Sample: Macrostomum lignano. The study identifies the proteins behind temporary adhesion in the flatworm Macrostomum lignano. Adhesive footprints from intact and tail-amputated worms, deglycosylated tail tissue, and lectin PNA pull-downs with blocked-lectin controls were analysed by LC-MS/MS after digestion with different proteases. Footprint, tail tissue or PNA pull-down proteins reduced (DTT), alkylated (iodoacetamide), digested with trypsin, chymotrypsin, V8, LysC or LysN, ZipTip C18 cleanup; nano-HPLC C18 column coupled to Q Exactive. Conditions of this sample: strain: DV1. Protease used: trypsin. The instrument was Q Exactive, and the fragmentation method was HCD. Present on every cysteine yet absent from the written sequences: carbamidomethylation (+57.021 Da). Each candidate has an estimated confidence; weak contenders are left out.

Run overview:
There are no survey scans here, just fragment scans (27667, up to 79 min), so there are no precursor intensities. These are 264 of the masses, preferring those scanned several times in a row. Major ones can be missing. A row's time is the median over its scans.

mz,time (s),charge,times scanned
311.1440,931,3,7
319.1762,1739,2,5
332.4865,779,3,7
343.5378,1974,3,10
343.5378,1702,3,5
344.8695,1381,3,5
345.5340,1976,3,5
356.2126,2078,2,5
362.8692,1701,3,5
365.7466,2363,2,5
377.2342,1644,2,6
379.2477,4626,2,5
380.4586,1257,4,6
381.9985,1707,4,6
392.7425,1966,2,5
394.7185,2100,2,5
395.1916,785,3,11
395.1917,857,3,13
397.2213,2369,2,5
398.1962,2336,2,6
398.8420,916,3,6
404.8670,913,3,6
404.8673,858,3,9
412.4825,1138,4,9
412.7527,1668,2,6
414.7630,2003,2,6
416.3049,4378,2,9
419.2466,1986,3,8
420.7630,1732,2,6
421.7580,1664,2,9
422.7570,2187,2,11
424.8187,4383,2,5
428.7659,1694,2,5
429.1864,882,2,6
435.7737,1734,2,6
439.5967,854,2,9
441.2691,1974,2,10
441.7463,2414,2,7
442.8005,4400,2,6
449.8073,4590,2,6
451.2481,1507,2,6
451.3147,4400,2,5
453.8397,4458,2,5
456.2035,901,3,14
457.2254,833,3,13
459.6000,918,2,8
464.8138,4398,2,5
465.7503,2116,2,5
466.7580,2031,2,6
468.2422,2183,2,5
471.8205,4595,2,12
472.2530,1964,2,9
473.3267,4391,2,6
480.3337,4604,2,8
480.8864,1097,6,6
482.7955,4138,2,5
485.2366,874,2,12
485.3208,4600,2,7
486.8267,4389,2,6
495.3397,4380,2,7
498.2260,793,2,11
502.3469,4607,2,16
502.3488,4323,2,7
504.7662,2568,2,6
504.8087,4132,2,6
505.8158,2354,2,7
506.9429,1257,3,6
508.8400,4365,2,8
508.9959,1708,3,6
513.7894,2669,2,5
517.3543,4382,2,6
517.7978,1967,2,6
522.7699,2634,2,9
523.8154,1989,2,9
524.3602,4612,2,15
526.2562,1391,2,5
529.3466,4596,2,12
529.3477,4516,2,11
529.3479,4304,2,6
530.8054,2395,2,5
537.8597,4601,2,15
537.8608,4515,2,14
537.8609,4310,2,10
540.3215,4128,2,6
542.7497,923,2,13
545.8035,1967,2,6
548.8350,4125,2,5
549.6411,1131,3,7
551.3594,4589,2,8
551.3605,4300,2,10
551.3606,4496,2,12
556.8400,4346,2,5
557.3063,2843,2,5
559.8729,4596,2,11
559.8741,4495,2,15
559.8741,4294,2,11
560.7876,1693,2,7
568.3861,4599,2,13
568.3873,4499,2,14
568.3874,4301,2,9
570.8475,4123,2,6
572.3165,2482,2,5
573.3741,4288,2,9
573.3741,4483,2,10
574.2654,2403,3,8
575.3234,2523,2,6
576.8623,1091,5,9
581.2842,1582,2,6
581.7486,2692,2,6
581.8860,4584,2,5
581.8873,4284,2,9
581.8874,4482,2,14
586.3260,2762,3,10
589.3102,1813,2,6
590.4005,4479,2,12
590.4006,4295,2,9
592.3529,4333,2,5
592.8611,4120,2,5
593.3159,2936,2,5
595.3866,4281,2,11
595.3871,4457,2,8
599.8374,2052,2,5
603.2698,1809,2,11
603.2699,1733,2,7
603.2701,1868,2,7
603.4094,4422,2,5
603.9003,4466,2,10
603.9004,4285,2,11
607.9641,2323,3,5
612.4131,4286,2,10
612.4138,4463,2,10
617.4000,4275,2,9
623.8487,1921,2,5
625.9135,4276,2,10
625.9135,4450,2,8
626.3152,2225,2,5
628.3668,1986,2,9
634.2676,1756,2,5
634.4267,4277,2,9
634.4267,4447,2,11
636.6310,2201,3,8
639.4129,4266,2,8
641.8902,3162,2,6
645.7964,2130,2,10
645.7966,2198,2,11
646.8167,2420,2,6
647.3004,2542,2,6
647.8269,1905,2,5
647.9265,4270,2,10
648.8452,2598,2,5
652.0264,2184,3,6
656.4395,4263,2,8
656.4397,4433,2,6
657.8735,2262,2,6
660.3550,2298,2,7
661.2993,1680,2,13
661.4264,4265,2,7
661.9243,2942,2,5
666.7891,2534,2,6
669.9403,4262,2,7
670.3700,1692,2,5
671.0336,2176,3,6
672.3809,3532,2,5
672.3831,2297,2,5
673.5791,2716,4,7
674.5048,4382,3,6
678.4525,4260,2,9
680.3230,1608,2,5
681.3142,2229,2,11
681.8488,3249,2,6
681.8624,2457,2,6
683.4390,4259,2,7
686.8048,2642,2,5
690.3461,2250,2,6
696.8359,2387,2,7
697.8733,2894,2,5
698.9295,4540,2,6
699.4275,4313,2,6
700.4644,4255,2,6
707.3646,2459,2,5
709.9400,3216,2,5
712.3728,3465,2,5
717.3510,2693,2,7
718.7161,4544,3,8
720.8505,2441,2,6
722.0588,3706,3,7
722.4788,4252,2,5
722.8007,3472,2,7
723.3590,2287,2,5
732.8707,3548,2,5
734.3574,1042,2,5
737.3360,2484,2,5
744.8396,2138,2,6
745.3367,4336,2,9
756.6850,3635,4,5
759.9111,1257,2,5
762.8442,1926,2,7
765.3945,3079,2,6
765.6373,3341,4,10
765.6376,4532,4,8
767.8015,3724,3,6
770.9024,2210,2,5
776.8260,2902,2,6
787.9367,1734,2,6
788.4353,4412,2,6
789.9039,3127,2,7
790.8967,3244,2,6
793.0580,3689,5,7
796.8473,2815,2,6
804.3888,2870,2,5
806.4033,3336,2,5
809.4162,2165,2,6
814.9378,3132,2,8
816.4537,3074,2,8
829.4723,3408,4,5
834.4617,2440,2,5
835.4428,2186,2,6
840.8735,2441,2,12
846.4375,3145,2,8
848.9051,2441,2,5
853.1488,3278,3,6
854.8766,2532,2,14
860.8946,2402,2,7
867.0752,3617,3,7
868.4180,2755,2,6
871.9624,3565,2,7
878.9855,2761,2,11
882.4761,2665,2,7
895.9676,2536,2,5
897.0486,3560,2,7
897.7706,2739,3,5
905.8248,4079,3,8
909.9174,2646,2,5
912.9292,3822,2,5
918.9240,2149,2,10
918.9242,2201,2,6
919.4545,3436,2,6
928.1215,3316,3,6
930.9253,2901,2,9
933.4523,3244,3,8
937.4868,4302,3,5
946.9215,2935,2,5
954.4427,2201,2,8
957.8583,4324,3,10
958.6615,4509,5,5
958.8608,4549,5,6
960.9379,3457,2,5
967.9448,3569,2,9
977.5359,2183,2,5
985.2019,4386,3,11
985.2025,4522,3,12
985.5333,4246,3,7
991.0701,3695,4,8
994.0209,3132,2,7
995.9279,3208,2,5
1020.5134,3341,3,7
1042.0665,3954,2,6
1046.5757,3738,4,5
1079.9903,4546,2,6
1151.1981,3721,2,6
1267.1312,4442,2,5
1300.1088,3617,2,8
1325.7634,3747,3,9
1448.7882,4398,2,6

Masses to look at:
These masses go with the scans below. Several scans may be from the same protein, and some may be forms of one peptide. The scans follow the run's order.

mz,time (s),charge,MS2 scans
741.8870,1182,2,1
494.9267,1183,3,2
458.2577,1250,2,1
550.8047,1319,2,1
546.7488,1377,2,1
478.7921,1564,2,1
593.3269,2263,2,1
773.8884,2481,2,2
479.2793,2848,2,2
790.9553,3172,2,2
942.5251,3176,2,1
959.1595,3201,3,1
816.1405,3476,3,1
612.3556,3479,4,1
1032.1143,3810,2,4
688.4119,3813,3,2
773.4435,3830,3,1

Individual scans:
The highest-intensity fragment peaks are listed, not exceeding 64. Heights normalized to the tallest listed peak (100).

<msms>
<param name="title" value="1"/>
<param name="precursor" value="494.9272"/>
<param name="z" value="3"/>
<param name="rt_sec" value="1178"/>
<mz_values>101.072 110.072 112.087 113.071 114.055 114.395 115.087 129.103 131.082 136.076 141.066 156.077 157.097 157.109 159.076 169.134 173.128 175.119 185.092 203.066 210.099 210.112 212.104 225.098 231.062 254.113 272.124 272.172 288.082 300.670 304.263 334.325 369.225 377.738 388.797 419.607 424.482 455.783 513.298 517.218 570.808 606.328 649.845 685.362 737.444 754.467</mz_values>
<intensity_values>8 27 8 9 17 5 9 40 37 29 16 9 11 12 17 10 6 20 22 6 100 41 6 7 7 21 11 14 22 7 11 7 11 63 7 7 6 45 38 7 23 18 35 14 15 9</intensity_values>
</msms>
Peak annotations: 175.119 (y1+), 272.172 (y2+), 754.467 (y6+), 377.738 (y6++), 455.783 (y8++), 513.298 (y9++), 570.808 (y10++), 606.328 (y11++), 649.845 (y12++), 685.362 (y13++), 114.055 (b1+), 185.092 (b2+), 272.124 (b3+), 157.109 (y1-H2O+), 737.444 (y6-NH3+), 369.225 (y6-NH3++), 254.113 (b3-H2O+), 157.097 (a2+), 131.082 (AS-CO internal), 141.066 (AS-H2O internal), 159.076 (AS internal), 203.066 (DD-CO internal), 231.062 (DD internal), 288.082 (DDG internal), 112.087 (imm R-NH3)
Proposed peptide: [Acetyl]-AASADDGVPTKRPR (99%)
From: UPF0160 protein MYG1, mitochondrial (A0A1I8IWH6)

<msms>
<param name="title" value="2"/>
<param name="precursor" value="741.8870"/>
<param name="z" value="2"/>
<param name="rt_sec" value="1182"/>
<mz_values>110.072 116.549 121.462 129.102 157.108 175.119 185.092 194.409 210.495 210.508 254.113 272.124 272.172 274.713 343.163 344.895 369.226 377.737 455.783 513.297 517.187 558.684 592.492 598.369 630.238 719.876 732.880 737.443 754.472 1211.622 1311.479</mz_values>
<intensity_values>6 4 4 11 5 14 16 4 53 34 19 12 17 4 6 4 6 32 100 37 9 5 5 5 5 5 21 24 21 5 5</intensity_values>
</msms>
Same neutral mass as scan 1, at another charge and at about the same time. Shared peaks include that scan's b2+, b3+, y1+, y2+, y6+, y8++ and y9++.
Peak annotations: 175.119 (y1+), 272.172 (y2+), 754.472 (y6+), 455.783 (y8++), 513.297 (y9++), 185.092 (b2+), 272.124 (b3+), 343.163 (b4+), 630.238 (b7+), 157.108 (y1-H2O+), 737.443 (y6-NH3+), 254.113 (b3-H2O+), 732.880 (p-H2O++)
Proposed peptide: [Acetyl]-AASADDGVPTKRPR (99%)
From: UPF0160 protein MYG1, mitochondrial (A0A1I8IWH6)

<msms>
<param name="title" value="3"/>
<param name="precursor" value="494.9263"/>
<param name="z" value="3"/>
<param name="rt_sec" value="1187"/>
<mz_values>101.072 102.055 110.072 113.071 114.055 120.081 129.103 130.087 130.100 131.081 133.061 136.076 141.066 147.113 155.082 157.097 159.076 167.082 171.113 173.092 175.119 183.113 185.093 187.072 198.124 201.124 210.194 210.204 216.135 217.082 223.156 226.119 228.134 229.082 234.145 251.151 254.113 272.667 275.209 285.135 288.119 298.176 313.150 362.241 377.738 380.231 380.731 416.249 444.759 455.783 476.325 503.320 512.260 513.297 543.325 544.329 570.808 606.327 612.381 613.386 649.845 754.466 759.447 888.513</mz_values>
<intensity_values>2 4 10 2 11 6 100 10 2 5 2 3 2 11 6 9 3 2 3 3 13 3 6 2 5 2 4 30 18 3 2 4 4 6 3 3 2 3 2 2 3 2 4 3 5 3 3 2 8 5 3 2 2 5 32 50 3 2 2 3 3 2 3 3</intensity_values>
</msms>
Same neutral mass as scan 2, at another charge and at about the same time. Shared peaks include scan 2's b2+, y1+, y6+, y8++ and y9++.
Peak annotations: 175.119 (y1+), 754.466 (y6+), 377.738 (y6++), 455.783 (y8++), 513.297 (y9++), 570.808 (y10++), 606.327 (y11++), 649.845 (y12++), 114.055 (b1+), 185.093 (b2+), 167.082 (b2-H2O+), 254.113 (b3-H2O+), 157.097 (a2+)
Proposed peptide: [Acetyl]-AASADDGVPTKRPR (90%)
From: UPF0160 protein MYG1, mitochondrial (A0A1I8IWH6)

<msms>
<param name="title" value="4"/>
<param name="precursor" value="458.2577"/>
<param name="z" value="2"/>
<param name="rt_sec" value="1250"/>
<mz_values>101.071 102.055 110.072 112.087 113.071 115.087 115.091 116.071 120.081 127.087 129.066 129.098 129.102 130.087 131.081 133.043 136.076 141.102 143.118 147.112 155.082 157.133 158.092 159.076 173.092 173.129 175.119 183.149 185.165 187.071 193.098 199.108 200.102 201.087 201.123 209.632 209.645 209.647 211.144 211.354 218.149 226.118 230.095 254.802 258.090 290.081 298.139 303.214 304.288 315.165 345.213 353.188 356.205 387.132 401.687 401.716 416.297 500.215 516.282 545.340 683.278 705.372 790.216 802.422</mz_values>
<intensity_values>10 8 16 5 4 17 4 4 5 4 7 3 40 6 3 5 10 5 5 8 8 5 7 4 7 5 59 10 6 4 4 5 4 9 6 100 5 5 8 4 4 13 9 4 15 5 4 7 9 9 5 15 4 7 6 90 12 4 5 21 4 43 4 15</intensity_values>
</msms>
Peak annotations: 175.119 (y1+), 303.214 (y2+), 416.297 (y3+), 545.340 (y4+), 705.372 (y5+), 353.188 (y5++), 802.422 (y6+), 401.716 (y6++), 211.144 (b2+), 500.215 (b4+), 158.092 (y1-NH3+), 183.149 (a2+), 387.132 (PCE internal), 102.055 (imm E), 112.087 (imm R-NH3), 133.043 (imm C(cam))
Proposed peptide: LPCELKR (99%)
From: ML domain-containing protein (A0A1I8IZV8)

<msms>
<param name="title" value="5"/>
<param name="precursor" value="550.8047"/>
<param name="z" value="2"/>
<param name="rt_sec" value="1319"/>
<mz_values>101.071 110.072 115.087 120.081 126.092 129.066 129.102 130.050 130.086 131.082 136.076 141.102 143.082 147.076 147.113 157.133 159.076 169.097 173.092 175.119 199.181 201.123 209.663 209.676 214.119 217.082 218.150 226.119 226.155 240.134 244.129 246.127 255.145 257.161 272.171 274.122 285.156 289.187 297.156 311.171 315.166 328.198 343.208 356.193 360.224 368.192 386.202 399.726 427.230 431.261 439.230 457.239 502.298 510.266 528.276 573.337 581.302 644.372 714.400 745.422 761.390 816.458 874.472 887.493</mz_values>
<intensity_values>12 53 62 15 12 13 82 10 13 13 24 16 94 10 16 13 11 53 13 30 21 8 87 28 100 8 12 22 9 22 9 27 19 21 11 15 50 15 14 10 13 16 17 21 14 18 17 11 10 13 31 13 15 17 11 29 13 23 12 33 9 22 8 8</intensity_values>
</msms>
Peak annotations: 147.113 (y1+), 218.150 (y2+), 289.187 (y3+), 360.224 (y4+), 431.261 (y5+), 502.298 (y6+), 573.337 (y7+), 644.372 (y8+), 745.422 (y9+), 816.458 (y10+), 887.493 (y11+), 143.082 (b2+), 214.119 (b3+), 285.156 (b4+), 356.193 (b5+), 457.239 (b6+), 528.276 (b7+), 129.102 (y1-H2O+), 130.086 (y1-NH3+), 201.123 (y2-NH3+), 399.726 (y10-H2O++), 439.230 (b6-H2O+), 510.266 (b7-H2O+), 581.302 (b8-H2O+), 115.087 (a2+), 257.161 (a4+), 328.198 (a5+), 173.092 (AT internal), 226.119 (AAT-H2O internal), 244.129 (AAT internal), 315.166 (AAAT internal)
Proposed peptide: AAAAATAAAAAAAK (99%)
From: Signal recognition particle 14 kDa protein (A0A1I8FYQ8)

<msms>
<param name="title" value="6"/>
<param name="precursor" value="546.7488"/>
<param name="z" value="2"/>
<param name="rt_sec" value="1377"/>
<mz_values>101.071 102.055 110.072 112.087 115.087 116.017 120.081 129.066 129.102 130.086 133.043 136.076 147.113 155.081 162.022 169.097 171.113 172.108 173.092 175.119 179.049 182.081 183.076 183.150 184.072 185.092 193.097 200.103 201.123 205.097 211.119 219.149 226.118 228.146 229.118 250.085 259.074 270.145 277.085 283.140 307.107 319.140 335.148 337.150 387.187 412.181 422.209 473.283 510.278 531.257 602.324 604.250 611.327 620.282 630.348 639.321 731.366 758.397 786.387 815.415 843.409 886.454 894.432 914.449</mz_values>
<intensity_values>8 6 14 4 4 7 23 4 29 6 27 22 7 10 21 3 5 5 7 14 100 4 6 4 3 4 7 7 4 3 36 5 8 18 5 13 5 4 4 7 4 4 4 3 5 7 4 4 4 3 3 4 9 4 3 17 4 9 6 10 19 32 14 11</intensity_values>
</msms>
Peak annotations: 179.049 (y1+), 250.085 (y2+), 307.107 (y3+), 228.146 (b2+), 510.278 (b5+), 639.321 (b6+), 786.387 (b7+), 843.409 (b8+), 422.209 (b8++), 914.449 (b9+), 211.119 (b2-NH3+), 611.327 (a6+), 758.397 (a7+), 815.415 (a8+), 886.454 (a9+), 283.140 (PGQ internal), 412.181 (PGQE internal), 101.071 (imm Q), 102.055 (imm E), 112.087 (imm R-NH3), 120.081 (imm F), 133.043 (imm C(cam))
Proposed peptide: ARPGQEFGAC (99%)
From: Nucleolin (A0A1I8GPG4)

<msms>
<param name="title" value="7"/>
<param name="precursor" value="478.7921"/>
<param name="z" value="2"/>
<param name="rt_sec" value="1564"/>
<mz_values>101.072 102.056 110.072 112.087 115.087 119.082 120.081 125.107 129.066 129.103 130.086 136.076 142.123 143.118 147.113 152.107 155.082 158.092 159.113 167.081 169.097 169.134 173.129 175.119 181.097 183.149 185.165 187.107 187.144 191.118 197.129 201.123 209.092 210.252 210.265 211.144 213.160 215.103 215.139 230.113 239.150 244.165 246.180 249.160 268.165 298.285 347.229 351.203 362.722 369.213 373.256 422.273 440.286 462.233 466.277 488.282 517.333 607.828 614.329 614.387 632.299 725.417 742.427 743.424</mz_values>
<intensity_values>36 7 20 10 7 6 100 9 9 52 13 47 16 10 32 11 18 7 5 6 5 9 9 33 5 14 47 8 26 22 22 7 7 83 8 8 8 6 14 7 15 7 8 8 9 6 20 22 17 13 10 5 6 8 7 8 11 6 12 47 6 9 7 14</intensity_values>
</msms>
Peak annotations: 147.113 (y1+), 246.180 (y2+), 347.229 (y3+), 517.333 (y5+), 614.387 (y6+), 215.139 (b2+), 129.103 (y1-H2O+), 130.086 (y1-NH3+), 725.417 (y7-NH3+), 362.722 (y7-H2O++), 197.129 (b2-H2O+), 187.144 (a2+), 268.165 (PGL internal), 369.213 (PGLT internal), 101.072 (imm Q)
Proposed peptide: LTQPGLTVK (99%)
From: Nucleolin (A0A1I8GPG4)

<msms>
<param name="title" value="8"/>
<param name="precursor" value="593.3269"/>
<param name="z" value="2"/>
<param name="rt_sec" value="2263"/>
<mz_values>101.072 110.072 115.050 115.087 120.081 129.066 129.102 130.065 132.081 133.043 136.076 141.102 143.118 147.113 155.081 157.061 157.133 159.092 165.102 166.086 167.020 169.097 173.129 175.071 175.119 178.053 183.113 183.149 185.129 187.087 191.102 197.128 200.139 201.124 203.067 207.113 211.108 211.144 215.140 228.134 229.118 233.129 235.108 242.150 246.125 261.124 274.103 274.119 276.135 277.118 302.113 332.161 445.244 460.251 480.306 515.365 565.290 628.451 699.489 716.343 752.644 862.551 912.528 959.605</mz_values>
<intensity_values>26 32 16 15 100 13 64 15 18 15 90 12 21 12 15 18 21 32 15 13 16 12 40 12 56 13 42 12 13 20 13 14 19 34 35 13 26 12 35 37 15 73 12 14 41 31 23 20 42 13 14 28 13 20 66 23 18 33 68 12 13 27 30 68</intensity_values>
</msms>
Peak annotations: none
Proposed peptide: unidentified
A peptide near this m/z would explain some peaks: LNPYALVLKR/2 at m/z 593.87, with 175.119 (y1+), 228.134 (b2+), 515.365 (y4+), 628.451 (y5+), 699.489 (y6+), 862.551 (y7+), 959.605 (y8+)

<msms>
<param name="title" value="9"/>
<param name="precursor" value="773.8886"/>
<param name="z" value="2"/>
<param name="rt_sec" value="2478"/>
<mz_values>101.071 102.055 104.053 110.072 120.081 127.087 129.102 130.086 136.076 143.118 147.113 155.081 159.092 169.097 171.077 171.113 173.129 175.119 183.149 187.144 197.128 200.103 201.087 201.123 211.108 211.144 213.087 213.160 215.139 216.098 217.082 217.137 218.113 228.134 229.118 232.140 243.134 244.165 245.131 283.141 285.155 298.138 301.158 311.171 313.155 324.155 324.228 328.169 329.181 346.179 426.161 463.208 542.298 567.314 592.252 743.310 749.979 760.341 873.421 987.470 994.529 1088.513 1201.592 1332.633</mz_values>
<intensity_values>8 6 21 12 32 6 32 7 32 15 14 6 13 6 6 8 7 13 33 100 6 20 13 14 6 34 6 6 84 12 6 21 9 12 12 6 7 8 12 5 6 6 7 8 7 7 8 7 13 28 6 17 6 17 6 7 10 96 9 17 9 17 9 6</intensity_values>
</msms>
Peak annotations: 175.119 (y1+), 232.140 (y2+), 463.208 (y4+), 592.252 (y5+), 760.341 (y7+), 873.421 (y8+), 987.470 (y9+), 1088.513 (y10+), 1201.592 (y11+), 1332.633 (y12+), 215.139 (b2+), 346.179 (b3+), 743.310 (y7-NH3+), 197.128 (b2-H2O+), 328.169 (b3-H2O+), 542.298 (b5-H2O+), 187.144 (a2+), 169.097 (PA internal), 183.149 (LP-CO internal), 201.087 (AE internal), 211.144 (LP internal), 216.098 (TN internal), 217.137 (LM-CO internal), 228.134 (NL internal), 245.131 (LM internal), 298.138 (PAE internal), 311.171 (LTN-H2O internal), 329.181 (LTN internal), 102.055 (imm E), 104.053 (imm M)
Proposed peptide: TLMLTNLPAEACGR (99%)
From: Nucleolin (A0A1I8GPG4)

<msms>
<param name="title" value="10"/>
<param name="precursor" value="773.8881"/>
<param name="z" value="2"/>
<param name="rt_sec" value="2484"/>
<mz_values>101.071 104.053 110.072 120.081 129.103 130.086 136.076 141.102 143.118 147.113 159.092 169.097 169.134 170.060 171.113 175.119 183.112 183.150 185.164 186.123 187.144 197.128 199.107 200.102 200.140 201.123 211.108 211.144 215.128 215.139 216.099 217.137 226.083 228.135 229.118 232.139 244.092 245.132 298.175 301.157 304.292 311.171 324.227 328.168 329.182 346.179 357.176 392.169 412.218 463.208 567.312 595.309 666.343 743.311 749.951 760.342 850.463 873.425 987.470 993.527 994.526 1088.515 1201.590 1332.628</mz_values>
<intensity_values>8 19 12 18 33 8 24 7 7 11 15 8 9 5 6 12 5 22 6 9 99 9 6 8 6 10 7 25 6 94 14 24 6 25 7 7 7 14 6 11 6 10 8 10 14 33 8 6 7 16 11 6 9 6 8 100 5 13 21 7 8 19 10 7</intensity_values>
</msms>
The same precursor as scan 9 and at about the same time. The peaks in common include that scan's y2+, y4+, y7+, y8+, y9+, y10+, y11+ and y12+.
Peak annotations: 175.119 (y1+), 232.139 (y2+), 392.169 (y3+), 463.208 (y4+), 760.342 (y7+), 873.425 (y8+), 987.470 (y9+), 1088.515 (y10+), 1201.590 (y11+), 1332.628 (y12+), 215.139 (b2+), 346.179 (b3+), 743.311 (y7-NH3+), 197.128 (b2-H2O+), 328.168 (b3-H2O+), 187.144 (a2+), 141.102 (PA-CO internal), 169.097 (PA internal), 183.150 (LP-CO internal), 200.140 (NL-CO internal), 211.144 (LP internal), 216.099 (TN internal), 217.137 (LM-CO internal), 228.135 (NL internal), 245.132 (LM internal), 311.171 (LTN-H2O internal), 329.182 (LTN internal), 104.053 (imm M)
Proposed peptide: TLMLTNLPAEACGR (99%)
From: Nucleolin (A0A1I8GPG4)

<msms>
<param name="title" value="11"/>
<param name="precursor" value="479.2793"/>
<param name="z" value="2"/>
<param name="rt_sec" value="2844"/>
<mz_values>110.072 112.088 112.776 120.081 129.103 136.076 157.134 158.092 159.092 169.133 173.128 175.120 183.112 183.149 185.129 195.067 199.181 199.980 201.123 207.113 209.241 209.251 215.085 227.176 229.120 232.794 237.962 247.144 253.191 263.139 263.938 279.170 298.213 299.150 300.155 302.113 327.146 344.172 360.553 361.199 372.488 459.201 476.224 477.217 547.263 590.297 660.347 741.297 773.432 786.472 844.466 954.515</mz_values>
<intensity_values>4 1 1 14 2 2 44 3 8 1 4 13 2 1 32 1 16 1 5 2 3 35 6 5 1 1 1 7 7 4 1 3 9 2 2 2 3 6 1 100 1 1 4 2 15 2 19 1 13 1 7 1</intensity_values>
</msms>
Peak annotations: 175.120 (y1+), 361.199 (y2+), 476.224 (y3+), 547.263 (y4+), 660.347 (y5+), 773.432 (y6+), 844.466 (y7+), 185.129 (b2+), 298.213 (b3+), 158.092 (y1-NH3+), 344.172 (y2-NH3+), 459.201 (y3-NH3+), 157.134 (a2+), 199.181 (LL-CO internal), 227.176 (LL internal), 300.155 (LAD internal), 302.113 (DW internal), 112.088 (imm R-NH3), 159.092 (imm W)
Proposed peptide: LALLADWR (99%)
From: UPF0160 protein MYG1, mitochondrial (A0A1I8IWH6)

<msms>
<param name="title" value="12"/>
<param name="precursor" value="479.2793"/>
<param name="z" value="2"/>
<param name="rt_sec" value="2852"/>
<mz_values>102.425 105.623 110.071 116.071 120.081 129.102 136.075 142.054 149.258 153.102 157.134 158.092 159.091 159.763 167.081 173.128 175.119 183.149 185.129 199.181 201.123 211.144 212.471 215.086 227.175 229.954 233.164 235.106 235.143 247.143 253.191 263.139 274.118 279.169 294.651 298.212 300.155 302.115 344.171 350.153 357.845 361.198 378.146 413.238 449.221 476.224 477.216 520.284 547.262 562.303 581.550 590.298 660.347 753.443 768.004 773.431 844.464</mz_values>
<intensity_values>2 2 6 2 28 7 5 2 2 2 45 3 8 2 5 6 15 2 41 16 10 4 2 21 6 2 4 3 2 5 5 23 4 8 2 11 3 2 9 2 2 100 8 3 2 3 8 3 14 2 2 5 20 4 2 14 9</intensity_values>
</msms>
The same precursor as scan 11 and at about the same time. The peaks in common include scan 11's b3+, y1+, y2+, y3+, y4+, y5+, y6+ and y7+.
Peak annotations: 175.119 (y1+), 361.198 (y2+), 476.224 (y3+), 547.262 (y4+), 660.347 (y5+), 773.431 (y6+), 844.464 (y7+), 185.129 (b2+), 298.212 (b3+), 158.092 (y1-NH3+), 344.171 (y2-NH3+), 157.134 (a2+), 199.181 (LL-CO internal), 227.175 (LL internal), 274.118 (DW-CO internal), 300.155 (LAD internal), 302.115 (DW internal), 413.238 (LLAD internal), 159.091 (imm W)
Proposed peptide: LALLADWR (99%)
From: UPF0160 protein MYG1, mitochondrial (A0A1I8IWH6)

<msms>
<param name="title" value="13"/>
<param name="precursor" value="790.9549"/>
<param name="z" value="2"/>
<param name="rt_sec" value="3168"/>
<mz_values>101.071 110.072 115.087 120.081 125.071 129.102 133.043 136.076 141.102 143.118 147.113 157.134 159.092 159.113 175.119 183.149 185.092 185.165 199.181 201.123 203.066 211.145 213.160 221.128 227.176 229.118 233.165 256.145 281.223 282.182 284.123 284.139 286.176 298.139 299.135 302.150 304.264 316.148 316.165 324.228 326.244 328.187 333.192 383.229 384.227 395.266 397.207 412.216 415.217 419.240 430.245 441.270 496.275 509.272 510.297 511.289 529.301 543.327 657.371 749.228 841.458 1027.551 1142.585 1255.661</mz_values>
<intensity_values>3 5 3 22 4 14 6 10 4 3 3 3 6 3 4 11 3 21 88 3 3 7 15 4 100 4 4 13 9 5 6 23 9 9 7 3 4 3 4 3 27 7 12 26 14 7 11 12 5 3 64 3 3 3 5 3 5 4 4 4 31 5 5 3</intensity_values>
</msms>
Peak annotations: 147.113 (y1+), 333.192 (y2+), 430.245 (y3+), 543.327 (y4+), 657.371 (y6+), 841.458 (y8+), 1027.551 (y10+), 1142.585 (y11+), 1255.661 (y12+), 227.176 (b2+), 326.244 (b3+), 129.102 (y1-H2O+), 316.165 (y2-NH3+), 199.181 (a2+), 183.149 (LP-CO internal), 185.092 (PS internal), 185.165 (LV-CO internal), 201.123 (LD-CO internal), 203.066 (DS internal), 211.145 (LP internal), 213.160 (LV internal), 229.118 (LD internal), 256.145 (PW-CO internal), 284.139 (PW internal), 298.139 (LDS-H2O internal), 299.135 (PSGG internal), 316.148 (LDS internal), 328.187 (VLD internal), 412.216 (PSGGL internal), 415.217 (VLDS internal), 441.270 (LVLD internal), 509.272 (PSGGLP internal), 159.092 (imm W)
Proposed peptide: ILVLDSVPSGGLPWK (99%)
From: UPF0160 protein MYG1, mitochondrial (A0A1I8IWH6)

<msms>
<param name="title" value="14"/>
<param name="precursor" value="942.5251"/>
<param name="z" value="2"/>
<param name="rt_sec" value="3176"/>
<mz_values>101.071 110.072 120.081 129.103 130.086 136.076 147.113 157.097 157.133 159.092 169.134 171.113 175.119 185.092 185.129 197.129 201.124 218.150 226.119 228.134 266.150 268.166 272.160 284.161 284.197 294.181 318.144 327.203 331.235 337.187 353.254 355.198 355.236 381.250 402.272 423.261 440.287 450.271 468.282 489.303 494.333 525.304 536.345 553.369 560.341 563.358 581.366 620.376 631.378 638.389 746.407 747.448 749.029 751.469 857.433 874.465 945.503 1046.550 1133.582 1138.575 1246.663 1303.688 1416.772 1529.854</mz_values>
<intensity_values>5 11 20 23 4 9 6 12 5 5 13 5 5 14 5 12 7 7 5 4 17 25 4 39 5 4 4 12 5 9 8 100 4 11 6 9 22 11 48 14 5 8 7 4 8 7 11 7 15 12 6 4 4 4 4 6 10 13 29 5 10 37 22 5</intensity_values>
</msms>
Peak annotations: 147.113 (y1+), 218.150 (y2+), 331.235 (y3+), 402.272 (y4+), 489.303 (y5+), 560.341 (y6+), 631.378 (y7+), 746.407 (y8+), 874.465 (y9+), 945.503 (y10+), 1046.550 (y11+), 1133.582 (y12+), 1246.663 (y13+), 1303.688 (y14+), 1416.772 (y15+), 1529.854 (y16+), 185.092 (b2+), 284.161 (b3+), 355.198 (b4+), 468.282 (b5+), 581.366 (b6+), 638.389 (b7+), 751.469 (b8+), 129.103 (y1-H2O+), 130.086 (y1-NH3+), 201.124 (y2-NH3+), 857.433 (y9-NH3+), 266.150 (b3-H2O+), 337.187 (b4-H2O+), 450.271 (b5-H2O+), 563.358 (b6-H2O+), 620.376 (b7-H2O+), 157.097 (a2+), 327.203 (a4+), 440.287 (a5+), 553.369 (a6+), 157.133 (AI-CO internal), 169.134 (PV-CO internal), 171.113 (VA internal), 185.129 (AI internal), 197.129 (PV internal), 268.166 (PVA internal), 272.160 (SAL internal), 284.197 (VAI internal), 355.236 (AILG internal), 381.250 (PVAI internal), 494.333 (PVAIL internal), 101.071 (imm Q)
Proposed peptide: SPVAILGLSTAQDAASALAK (99%)
From: Nucleolin (A0A1I8GPG4)

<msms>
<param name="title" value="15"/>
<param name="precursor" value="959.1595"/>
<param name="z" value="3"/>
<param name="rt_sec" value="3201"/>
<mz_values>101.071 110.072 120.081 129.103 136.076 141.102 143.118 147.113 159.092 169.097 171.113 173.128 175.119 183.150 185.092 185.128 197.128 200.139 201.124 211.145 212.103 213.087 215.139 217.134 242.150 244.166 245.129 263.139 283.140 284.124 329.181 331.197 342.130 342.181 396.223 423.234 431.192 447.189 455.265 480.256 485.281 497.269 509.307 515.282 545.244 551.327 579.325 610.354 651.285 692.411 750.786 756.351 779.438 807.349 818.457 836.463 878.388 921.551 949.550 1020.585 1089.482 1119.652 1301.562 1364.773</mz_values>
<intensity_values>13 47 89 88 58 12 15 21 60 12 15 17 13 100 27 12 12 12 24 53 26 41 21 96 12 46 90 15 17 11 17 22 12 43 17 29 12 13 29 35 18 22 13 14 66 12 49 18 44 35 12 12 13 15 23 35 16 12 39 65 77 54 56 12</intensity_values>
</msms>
Peak annotations: 147.113 (y1+), 244.166 (y2+), 331.197 (y3+), 807.349 (y7+), 878.388 (y8+), 1089.482 (y10+), 545.244 (y10++), 1301.562 (y12+), 651.285 (y12++), 756.351 (y14++), 423.234 (b4+), 480.256 (b5+), 579.325 (b6+), 692.411 (b7+), 779.438 (b8+), 836.463 (b9+), 949.550 (b10+), 1020.585 (b11+), 1119.652 (b12+), 129.103 (y1-H2O+), 169.097 (b2-H2O+), 818.457 (b9-H2O+), 551.327 (b12-H2O++), 921.551 (a10+), 143.118 (GI-CO internal), 171.113 (GI internal), 173.128 (IS-CO internal), 183.150 (PL-CO internal), 185.092 (SP internal), 185.128 (IA internal), 197.128 (VP internal), 201.124 (IS internal), 211.145 (PL internal), 212.103 (PN internal), 213.087 (PD internal), 217.134 (PF-CO internal), 242.150 (GIA internal), 245.129 (PF internal), 283.140 (PNA internal), 329.181 (SGIA internal), 342.181 (PFP internal), 455.265 (PFPL internal), 110.072 (imm H), 120.081 (imm F)
Proposed peptide: SVVHGVISGIAVPFPLPDPNACNAMSPK isolated at M+1 (99%)
From: ML domain-containing protein (A0A1I8IZV8)

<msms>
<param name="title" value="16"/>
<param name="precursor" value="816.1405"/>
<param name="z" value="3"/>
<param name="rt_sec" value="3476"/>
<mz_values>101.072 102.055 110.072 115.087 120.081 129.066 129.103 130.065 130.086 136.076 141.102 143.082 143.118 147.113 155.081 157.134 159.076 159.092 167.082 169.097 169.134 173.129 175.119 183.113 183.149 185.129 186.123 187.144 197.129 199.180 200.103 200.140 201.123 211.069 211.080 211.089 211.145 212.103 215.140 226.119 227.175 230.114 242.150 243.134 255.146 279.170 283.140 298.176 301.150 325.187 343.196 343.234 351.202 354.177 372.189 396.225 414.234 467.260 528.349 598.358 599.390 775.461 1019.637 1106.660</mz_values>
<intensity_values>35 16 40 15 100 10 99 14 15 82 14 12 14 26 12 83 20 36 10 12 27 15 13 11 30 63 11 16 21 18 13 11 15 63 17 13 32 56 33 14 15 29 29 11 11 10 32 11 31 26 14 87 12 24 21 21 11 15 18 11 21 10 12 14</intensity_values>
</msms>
Peak annotations: 147.113 (y1+), 343.234 (y3+), 528.349 (y5+), 599.390 (y6+), 1019.637 (y10+), 1106.660 (y11+), 185.129 (b2+), 242.150 (b3+), 343.196 (b4+), 414.234 (b5+), 129.103 (y1-H2O+), 130.086 (y1-NH3+), 325.187 (b4-H2O+), 396.225 (b5-H2O+), 467.260 (b6-H2O+), 157.134 (a2+), 212.103 (AGT-H2O internal), 230.114 (AGT internal), 283.140 (AQT-H2O internal), 301.150 (AQT internal), 372.189 (AAQT internal), 101.072 (imm Q), 102.055 (imm E), 110.072 (imm H)
Proposed peptide: LAGTAAAQTLLESLSGHLLAGKPVK (90%)
From: Nucleolin (A0A1I8GPG4)

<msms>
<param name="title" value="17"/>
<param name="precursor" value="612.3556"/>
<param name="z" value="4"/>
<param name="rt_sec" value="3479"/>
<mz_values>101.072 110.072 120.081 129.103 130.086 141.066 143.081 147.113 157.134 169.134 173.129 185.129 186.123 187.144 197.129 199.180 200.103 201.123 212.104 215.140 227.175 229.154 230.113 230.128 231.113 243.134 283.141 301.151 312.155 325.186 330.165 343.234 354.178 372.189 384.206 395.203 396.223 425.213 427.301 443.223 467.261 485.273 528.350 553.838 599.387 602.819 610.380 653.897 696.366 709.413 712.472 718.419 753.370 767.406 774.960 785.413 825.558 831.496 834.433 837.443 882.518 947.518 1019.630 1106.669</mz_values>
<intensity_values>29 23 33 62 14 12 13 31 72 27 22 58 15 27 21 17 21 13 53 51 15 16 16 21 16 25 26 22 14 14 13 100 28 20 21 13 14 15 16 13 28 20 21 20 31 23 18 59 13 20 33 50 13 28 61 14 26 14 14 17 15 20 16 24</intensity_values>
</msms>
The same neutral mass as scan 16, at another charge and at about the same time. Recurring here: scan 16's b2+, y1+, y3+, y5+, y6+, y10+ and y11+.
Peak annotations: 147.113 (y1+), 343.234 (y3+), 528.350 (y5+), 599.387 (y6+), 712.472 (y7+), 825.558 (y8+), 1019.630 (y10+), 1106.669 (y11+), 553.838 (y11++), 610.380 (y12++), 653.897 (y13++), 718.419 (y14++), 774.960 (y15++), 831.496 (y16++), 185.129 (b2+), 485.273 (b6+), 785.413 (b9+), 129.103 (y1-H2O+), 130.086 (y1-NH3+), 229.154 (y2-NH3+), 709.413 (y14-H2O++), 325.186 (b4-H2O+), 396.223 (b5-H2O+), 467.261 (b6-H2O+), 767.406 (b9-H2O+), 157.134 (a2+), 143.081 (AA internal), 169.134 (PV-CO internal), 173.129 (SL-CO internal), 186.123 (GK internal), 187.144 (TL-CO internal), 197.129 (PV internal), 199.180 (LL-CO internal), 200.103 (AQ internal), 201.123 (SL internal), 212.104 (QT-H2O internal), 215.140 (TL internal), 227.175 (LL internal), 230.113 (QT internal), 243.134 (LE internal), 283.141 (AQT-H2O internal), 301.151 (AQT internal), 312.155 (LES-H2O internal), 330.165 (LES internal), 372.189 (AAQT internal), 395.203 (LSGH internal), 101.072 (imm Q), 110.072 (imm H)
Proposed peptide: LAGTAAAQTLLESLSGHLLAGKPVK (99%)
From: Nucleolin (A0A1I8GPG4)

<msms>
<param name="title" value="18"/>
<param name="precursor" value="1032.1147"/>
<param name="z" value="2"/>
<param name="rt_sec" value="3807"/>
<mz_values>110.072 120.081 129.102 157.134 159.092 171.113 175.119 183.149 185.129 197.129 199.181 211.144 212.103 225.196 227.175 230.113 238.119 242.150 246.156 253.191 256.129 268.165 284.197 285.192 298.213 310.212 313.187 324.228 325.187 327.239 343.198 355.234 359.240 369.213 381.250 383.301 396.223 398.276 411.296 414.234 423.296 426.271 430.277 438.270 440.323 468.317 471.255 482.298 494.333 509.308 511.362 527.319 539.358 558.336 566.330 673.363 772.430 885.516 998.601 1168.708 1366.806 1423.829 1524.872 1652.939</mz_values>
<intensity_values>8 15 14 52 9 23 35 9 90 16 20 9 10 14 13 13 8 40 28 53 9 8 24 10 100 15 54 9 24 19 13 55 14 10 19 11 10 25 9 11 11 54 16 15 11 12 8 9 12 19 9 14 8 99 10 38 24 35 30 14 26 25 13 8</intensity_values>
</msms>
Peak annotations: 175.119 (y1+), 246.156 (y2+), 359.240 (y3+), 430.277 (y4+), 558.336 (y5+), 673.363 (y6+), 772.430 (y7+), 885.516 (y8+), 998.601 (y9+), 1168.708 (y11+), 1366.806 (y13+), 1423.829 (y14+), 1524.872 (y15+), 1652.939 (y17+), 185.129 (b2+), 298.213 (b3+), 411.296 (b4+), 468.317 (b5+), 539.358 (b6+), 157.134 (a2+), 383.301 (a4+), 440.323 (a5+), 511.362 (a6+), 171.113 (LG internal), 199.181 (IL-CO internal), 212.103 (GAT-H2O internal), 227.175 (IL internal), 230.113 (GAT internal), 238.119 (TGP-H2O internal), 242.150 (LGA internal), 256.129 (TGP internal), 284.197 (ILG internal), 313.187 (QAL internal), 343.198 (LGAT internal), 355.234 (AILG internal), 369.213 (PTGL internal), 482.298 (PTGLL internal)
Proposed peptide: LAILGATGPTGLLLVDQALAR (99%)
From: Nucleolin (A0A1I8GPG4)

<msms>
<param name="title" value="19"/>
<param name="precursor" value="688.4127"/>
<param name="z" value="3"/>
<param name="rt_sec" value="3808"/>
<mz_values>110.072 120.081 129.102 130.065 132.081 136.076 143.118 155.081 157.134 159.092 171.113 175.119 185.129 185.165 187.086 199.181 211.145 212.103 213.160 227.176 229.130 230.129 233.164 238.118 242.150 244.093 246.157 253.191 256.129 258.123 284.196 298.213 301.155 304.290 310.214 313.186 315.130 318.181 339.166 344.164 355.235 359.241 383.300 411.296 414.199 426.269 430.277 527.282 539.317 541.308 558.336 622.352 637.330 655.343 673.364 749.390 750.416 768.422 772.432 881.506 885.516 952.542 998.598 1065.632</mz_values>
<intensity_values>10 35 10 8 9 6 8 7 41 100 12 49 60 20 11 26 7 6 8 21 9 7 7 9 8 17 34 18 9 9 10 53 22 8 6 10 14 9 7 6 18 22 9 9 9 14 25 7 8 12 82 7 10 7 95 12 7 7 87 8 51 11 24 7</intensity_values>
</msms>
Same neutral mass as scan 18, in a different charge state and at about the same time. The peaks in common include that scan's y2+, y3+, y4+, y5+, y6+, y7+, y8+ and y9+.
Peak annotations: 175.119 (y1+), 246.157 (y2+), 359.241 (y3+), 430.277 (y4+), 558.336 (y5+), 673.364 (y6+), 772.432 (y7+), 885.516 (y8+), 998.598 (y9+), 185.129 (b2+), 298.213 (b3+), 411.296 (b4+), 952.542 (b11+), 1065.632 (b12+), 229.130 (y2-NH3+), 541.308 (y5-NH3+), 157.134 (a2+), 383.300 (a4+), 143.118 (LG-CO internal), 155.081 (GP internal), 171.113 (LG internal), 185.165 (LV-CO internal), 199.181 (IL-CO internal), 213.160 (LV internal), 227.176 (IL internal), 238.118 (TGP-H2O internal), 242.150 (LGA internal), 244.093 (DQ internal), 256.129 (TGP internal), 284.196 (ILG internal), 313.186 (QAL internal), 315.130 (DQA internal), 355.235 (AILG internal), 414.199 (VDQA internal)
Proposed peptide: LAILGATGPTGLLLVDQALAR (99%)
From: Nucleolin (A0A1I8GPG4)

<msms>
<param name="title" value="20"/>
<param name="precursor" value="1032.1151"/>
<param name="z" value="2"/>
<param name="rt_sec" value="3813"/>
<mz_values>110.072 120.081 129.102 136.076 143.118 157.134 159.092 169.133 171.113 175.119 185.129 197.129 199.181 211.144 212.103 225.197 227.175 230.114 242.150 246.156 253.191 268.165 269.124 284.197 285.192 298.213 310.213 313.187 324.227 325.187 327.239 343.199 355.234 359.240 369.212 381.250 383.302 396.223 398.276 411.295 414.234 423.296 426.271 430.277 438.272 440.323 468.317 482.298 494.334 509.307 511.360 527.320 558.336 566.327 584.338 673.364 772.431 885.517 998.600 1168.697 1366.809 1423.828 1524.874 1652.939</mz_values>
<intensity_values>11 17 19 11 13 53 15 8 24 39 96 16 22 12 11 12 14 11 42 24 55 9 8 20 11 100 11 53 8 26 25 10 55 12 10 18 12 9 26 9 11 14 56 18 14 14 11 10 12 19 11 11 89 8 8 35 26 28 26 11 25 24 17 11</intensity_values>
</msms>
The same neutral mass as scan 19, in a different charge state and at about the same time. Recurring here: scan 19's y2+, y3+, y4+, y5+, y6+, y7+, y8+ and y9+.
Peak annotations: 175.119 (y1+), 246.156 (y2+), 359.240 (y3+), 430.277 (y4+), 558.336 (y5+), 673.364 (y6+), 772.431 (y7+), 885.517 (y8+), 998.600 (y9+), 1168.697 (y11+), 1366.809 (y13+), 1423.828 (y14+), 1524.874 (y15+), 1652.939 (y17+), 185.129 (b2+), 298.213 (b3+), 411.295 (b4+), 468.317 (b5+), 157.134 (a2+), 383.302 (a4+), 440.323 (a5+), 143.118 (LG-CO internal), 171.113 (LG internal), 199.181 (IL-CO internal), 212.103 (GAT-H2O internal), 227.175 (IL internal), 230.114 (GAT internal), 242.150 (LGA internal), 284.197 (ILG internal), 313.187 (QAL internal), 343.199 (LGAT internal), 355.234 (AILG internal), 369.212 (PTGL internal), 482.298 (PTGLL internal)
Proposed peptide: LAILGATGPTGLLLVDQALAR (99%)
From: Nucleolin (A0A1I8GPG4)

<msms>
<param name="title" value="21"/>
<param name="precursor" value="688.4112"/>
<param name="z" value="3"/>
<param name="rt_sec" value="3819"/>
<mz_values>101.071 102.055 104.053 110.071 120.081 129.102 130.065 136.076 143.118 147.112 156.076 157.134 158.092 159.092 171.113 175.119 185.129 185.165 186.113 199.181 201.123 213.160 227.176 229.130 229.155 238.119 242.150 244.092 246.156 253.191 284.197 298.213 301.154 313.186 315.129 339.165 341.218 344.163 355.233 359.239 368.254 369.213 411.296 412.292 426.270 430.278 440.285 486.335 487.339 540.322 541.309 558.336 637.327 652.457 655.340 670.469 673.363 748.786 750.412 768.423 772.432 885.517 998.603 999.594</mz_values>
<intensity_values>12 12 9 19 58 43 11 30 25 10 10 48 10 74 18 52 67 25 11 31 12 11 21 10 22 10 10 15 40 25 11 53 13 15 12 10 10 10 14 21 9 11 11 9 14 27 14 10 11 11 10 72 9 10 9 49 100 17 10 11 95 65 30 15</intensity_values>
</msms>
Same neutral mass as scan 18, in a different charge state and at about the same time. Shared peaks include scan 18's y2+, y3+, y4+, y5+, y6+, y7+, y8+ and y9+.
Peak annotations: 175.119 (y1+), 246.156 (y2+), 359.239 (y3+), 430.278 (y4+), 558.336 (y5+), 673.363 (y6+), 772.432 (y7+), 885.517 (y8+), 998.603 (y9+), 185.129 (b2+), 298.213 (b3+), 411.296 (b4+), 158.092 (y1-NH3+), 229.130 (y2-NH3+), 541.309 (y5-NH3+), 157.134 (a2+), 143.118 (LG-CO internal), 171.113 (LG internal), 185.165 (LV-CO internal), 199.181 (IL-CO internal), 213.160 (LV internal), 227.176 (IL internal), 242.150 (LGA internal), 244.092 (DQ internal), 284.197 (ILG internal), 313.186 (QAL internal), 315.129 (DQA internal), 355.233 (AILG internal), 369.213 (PTGL internal), 101.071 (imm Q)
Proposed peptide: LAILGATGPTGLLLVDQALAR (99%)
From: Nucleolin (A0A1I8GPG4)

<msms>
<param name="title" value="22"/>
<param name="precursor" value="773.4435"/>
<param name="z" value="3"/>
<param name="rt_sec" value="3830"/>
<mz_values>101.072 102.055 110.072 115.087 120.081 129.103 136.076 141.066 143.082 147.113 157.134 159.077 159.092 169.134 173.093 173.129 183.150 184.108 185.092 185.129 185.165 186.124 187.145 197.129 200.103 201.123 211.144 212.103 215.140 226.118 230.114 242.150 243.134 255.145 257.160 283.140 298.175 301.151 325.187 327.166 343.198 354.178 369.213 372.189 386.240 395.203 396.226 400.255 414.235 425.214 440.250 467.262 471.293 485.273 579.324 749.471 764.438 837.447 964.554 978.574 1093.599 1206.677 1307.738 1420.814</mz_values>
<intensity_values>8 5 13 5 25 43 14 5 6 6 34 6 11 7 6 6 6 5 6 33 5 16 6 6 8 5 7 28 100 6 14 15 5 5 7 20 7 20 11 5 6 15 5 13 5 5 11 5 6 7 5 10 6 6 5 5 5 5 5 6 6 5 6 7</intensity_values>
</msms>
Against scan 17, this peptide measures about 128.08 Da lighter. Shared peaks include scan 17's b2+ and b6+. Shifted by that mass: scan 17's y5+ to 400.255 (y4+ here), y6+ to 471.293 (y5+ here), y11+ to 978.574 (y10+ here).
Peak annotations: 215.140 (y2+), 400.255 (y4+), 471.293 (y5+), 978.574 (y10+), 1307.738 (y13+), 1420.814 (y14+), 185.129 (b2+), 242.150 (b3+), 343.198 (b4+), 414.235 (b5+), 485.273 (b6+), 197.129 (y2-H2O+), 325.187 (b4-H2O+), 396.226 (b5-H2O+), 467.262 (b6-H2O+), 157.134 (a2+), 386.240 (a5+), 212.103 (AGT-H2O internal), 230.114 (AGT internal), 257.160 (AGK internal), 283.140 (AQT-H2O internal), 301.151 (AQT internal), 372.189 (AAQT internal), 395.203 (LSGH internal), 101.072 (imm Q), 102.055 (imm E), 110.072 (imm H)
Proposed peptide: LAGTAAAQTLLESLSGHLLAGKPV (90%)
From: Nucleolin (A0A1I8GPG4)

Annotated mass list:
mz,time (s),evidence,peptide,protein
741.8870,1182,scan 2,[Acetyl]-AASADDGVPTKRPR,"UPF0160 protein MYG1, mitochondrial (A0A1I8IWH6)"
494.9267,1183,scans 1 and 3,[Acetyl]-AASADDGVPTKRPR,"UPF0160 protein MYG1, mitochondrial (A0A1I8IWH6)"
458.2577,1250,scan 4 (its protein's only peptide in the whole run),LPCELKR,ML domain-containing protein (A0A1I8IZV8) (rests on one peptide)
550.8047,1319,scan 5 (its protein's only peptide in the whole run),AAAAATAAAAAAAK,Signal recognition particle 14 kDa protein (A0A1I8FYQ8) (rests on one peptide)
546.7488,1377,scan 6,ARPGQEFGAC,Nucleolin (A0A1I8GPG4)
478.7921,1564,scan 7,LTQPGLTVK,Nucleolin (A0A1I8GPG4)
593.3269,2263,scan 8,unlabelled,-
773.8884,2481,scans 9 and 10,TLMLTNLPAEACGR,Nucleolin (A0A1I8GPG4)
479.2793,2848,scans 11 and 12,LALLADWR,"UPF0160 protein MYG1, mitochondrial (A0A1I8IWH6)"
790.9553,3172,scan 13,ILVLDSVPSGGLPWK,"UPF0160 protein MYG1, mitochondrial (A0A1I8IWH6)"
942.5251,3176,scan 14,SPVAILGLSTAQDAASALAK,Nucleolin (A0A1I8GPG4)
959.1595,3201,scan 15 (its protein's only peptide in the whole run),SVVHGVISGIAVPFPLPDPNACNAMSPK isolated at M+1,ML domain-containing protein (A0A1I8IZV8) (rests on one peptide)
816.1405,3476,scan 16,LAGTAAAQTLLESLSGHLLAGKPVK,Nucleolin (A0A1I8GPG4)
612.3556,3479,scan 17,LAGTAAAQTLLESLSGHLLAGKPVK,Nucleolin (A0A1I8GPG4)
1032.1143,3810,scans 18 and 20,LAILGATGPTGLLLVDQALAR,Nucleolin (A0A1I8GPG4)
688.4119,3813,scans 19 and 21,LAILGATGPTGLLLVDQALAR,Nucleolin (A0A1I8GPG4)
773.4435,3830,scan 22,LAGTAAAQTLLESLSGHLLAGKPV,Nucleolin (A0A1I8GPG4)

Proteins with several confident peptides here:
- Scans 1, 2, 3, 11, 12 and 13: 3 peptides of UPF0160 protein MYG1, mitochondrial (A0A1I8IWH6). These scans cover residues 48-61, 294-308 and 353-360 of its 409 residues.
- Scans 4 and 15: 2 peptides of ML domain-containing protein (A0A1I8IZV8). These scans cover residues 52-58 and 79-106 of its 156 residues.
- Scans 6, 7, 9, 10, 14, 16, 17, 18, 19, 20, 21 and 22: 7 peptides of Nucleolin (A0A1I8GPG4). These scans cover residues 147-166, 259-283, 330-343, 363-372, 542-562 and 581-589 of its 961 residues.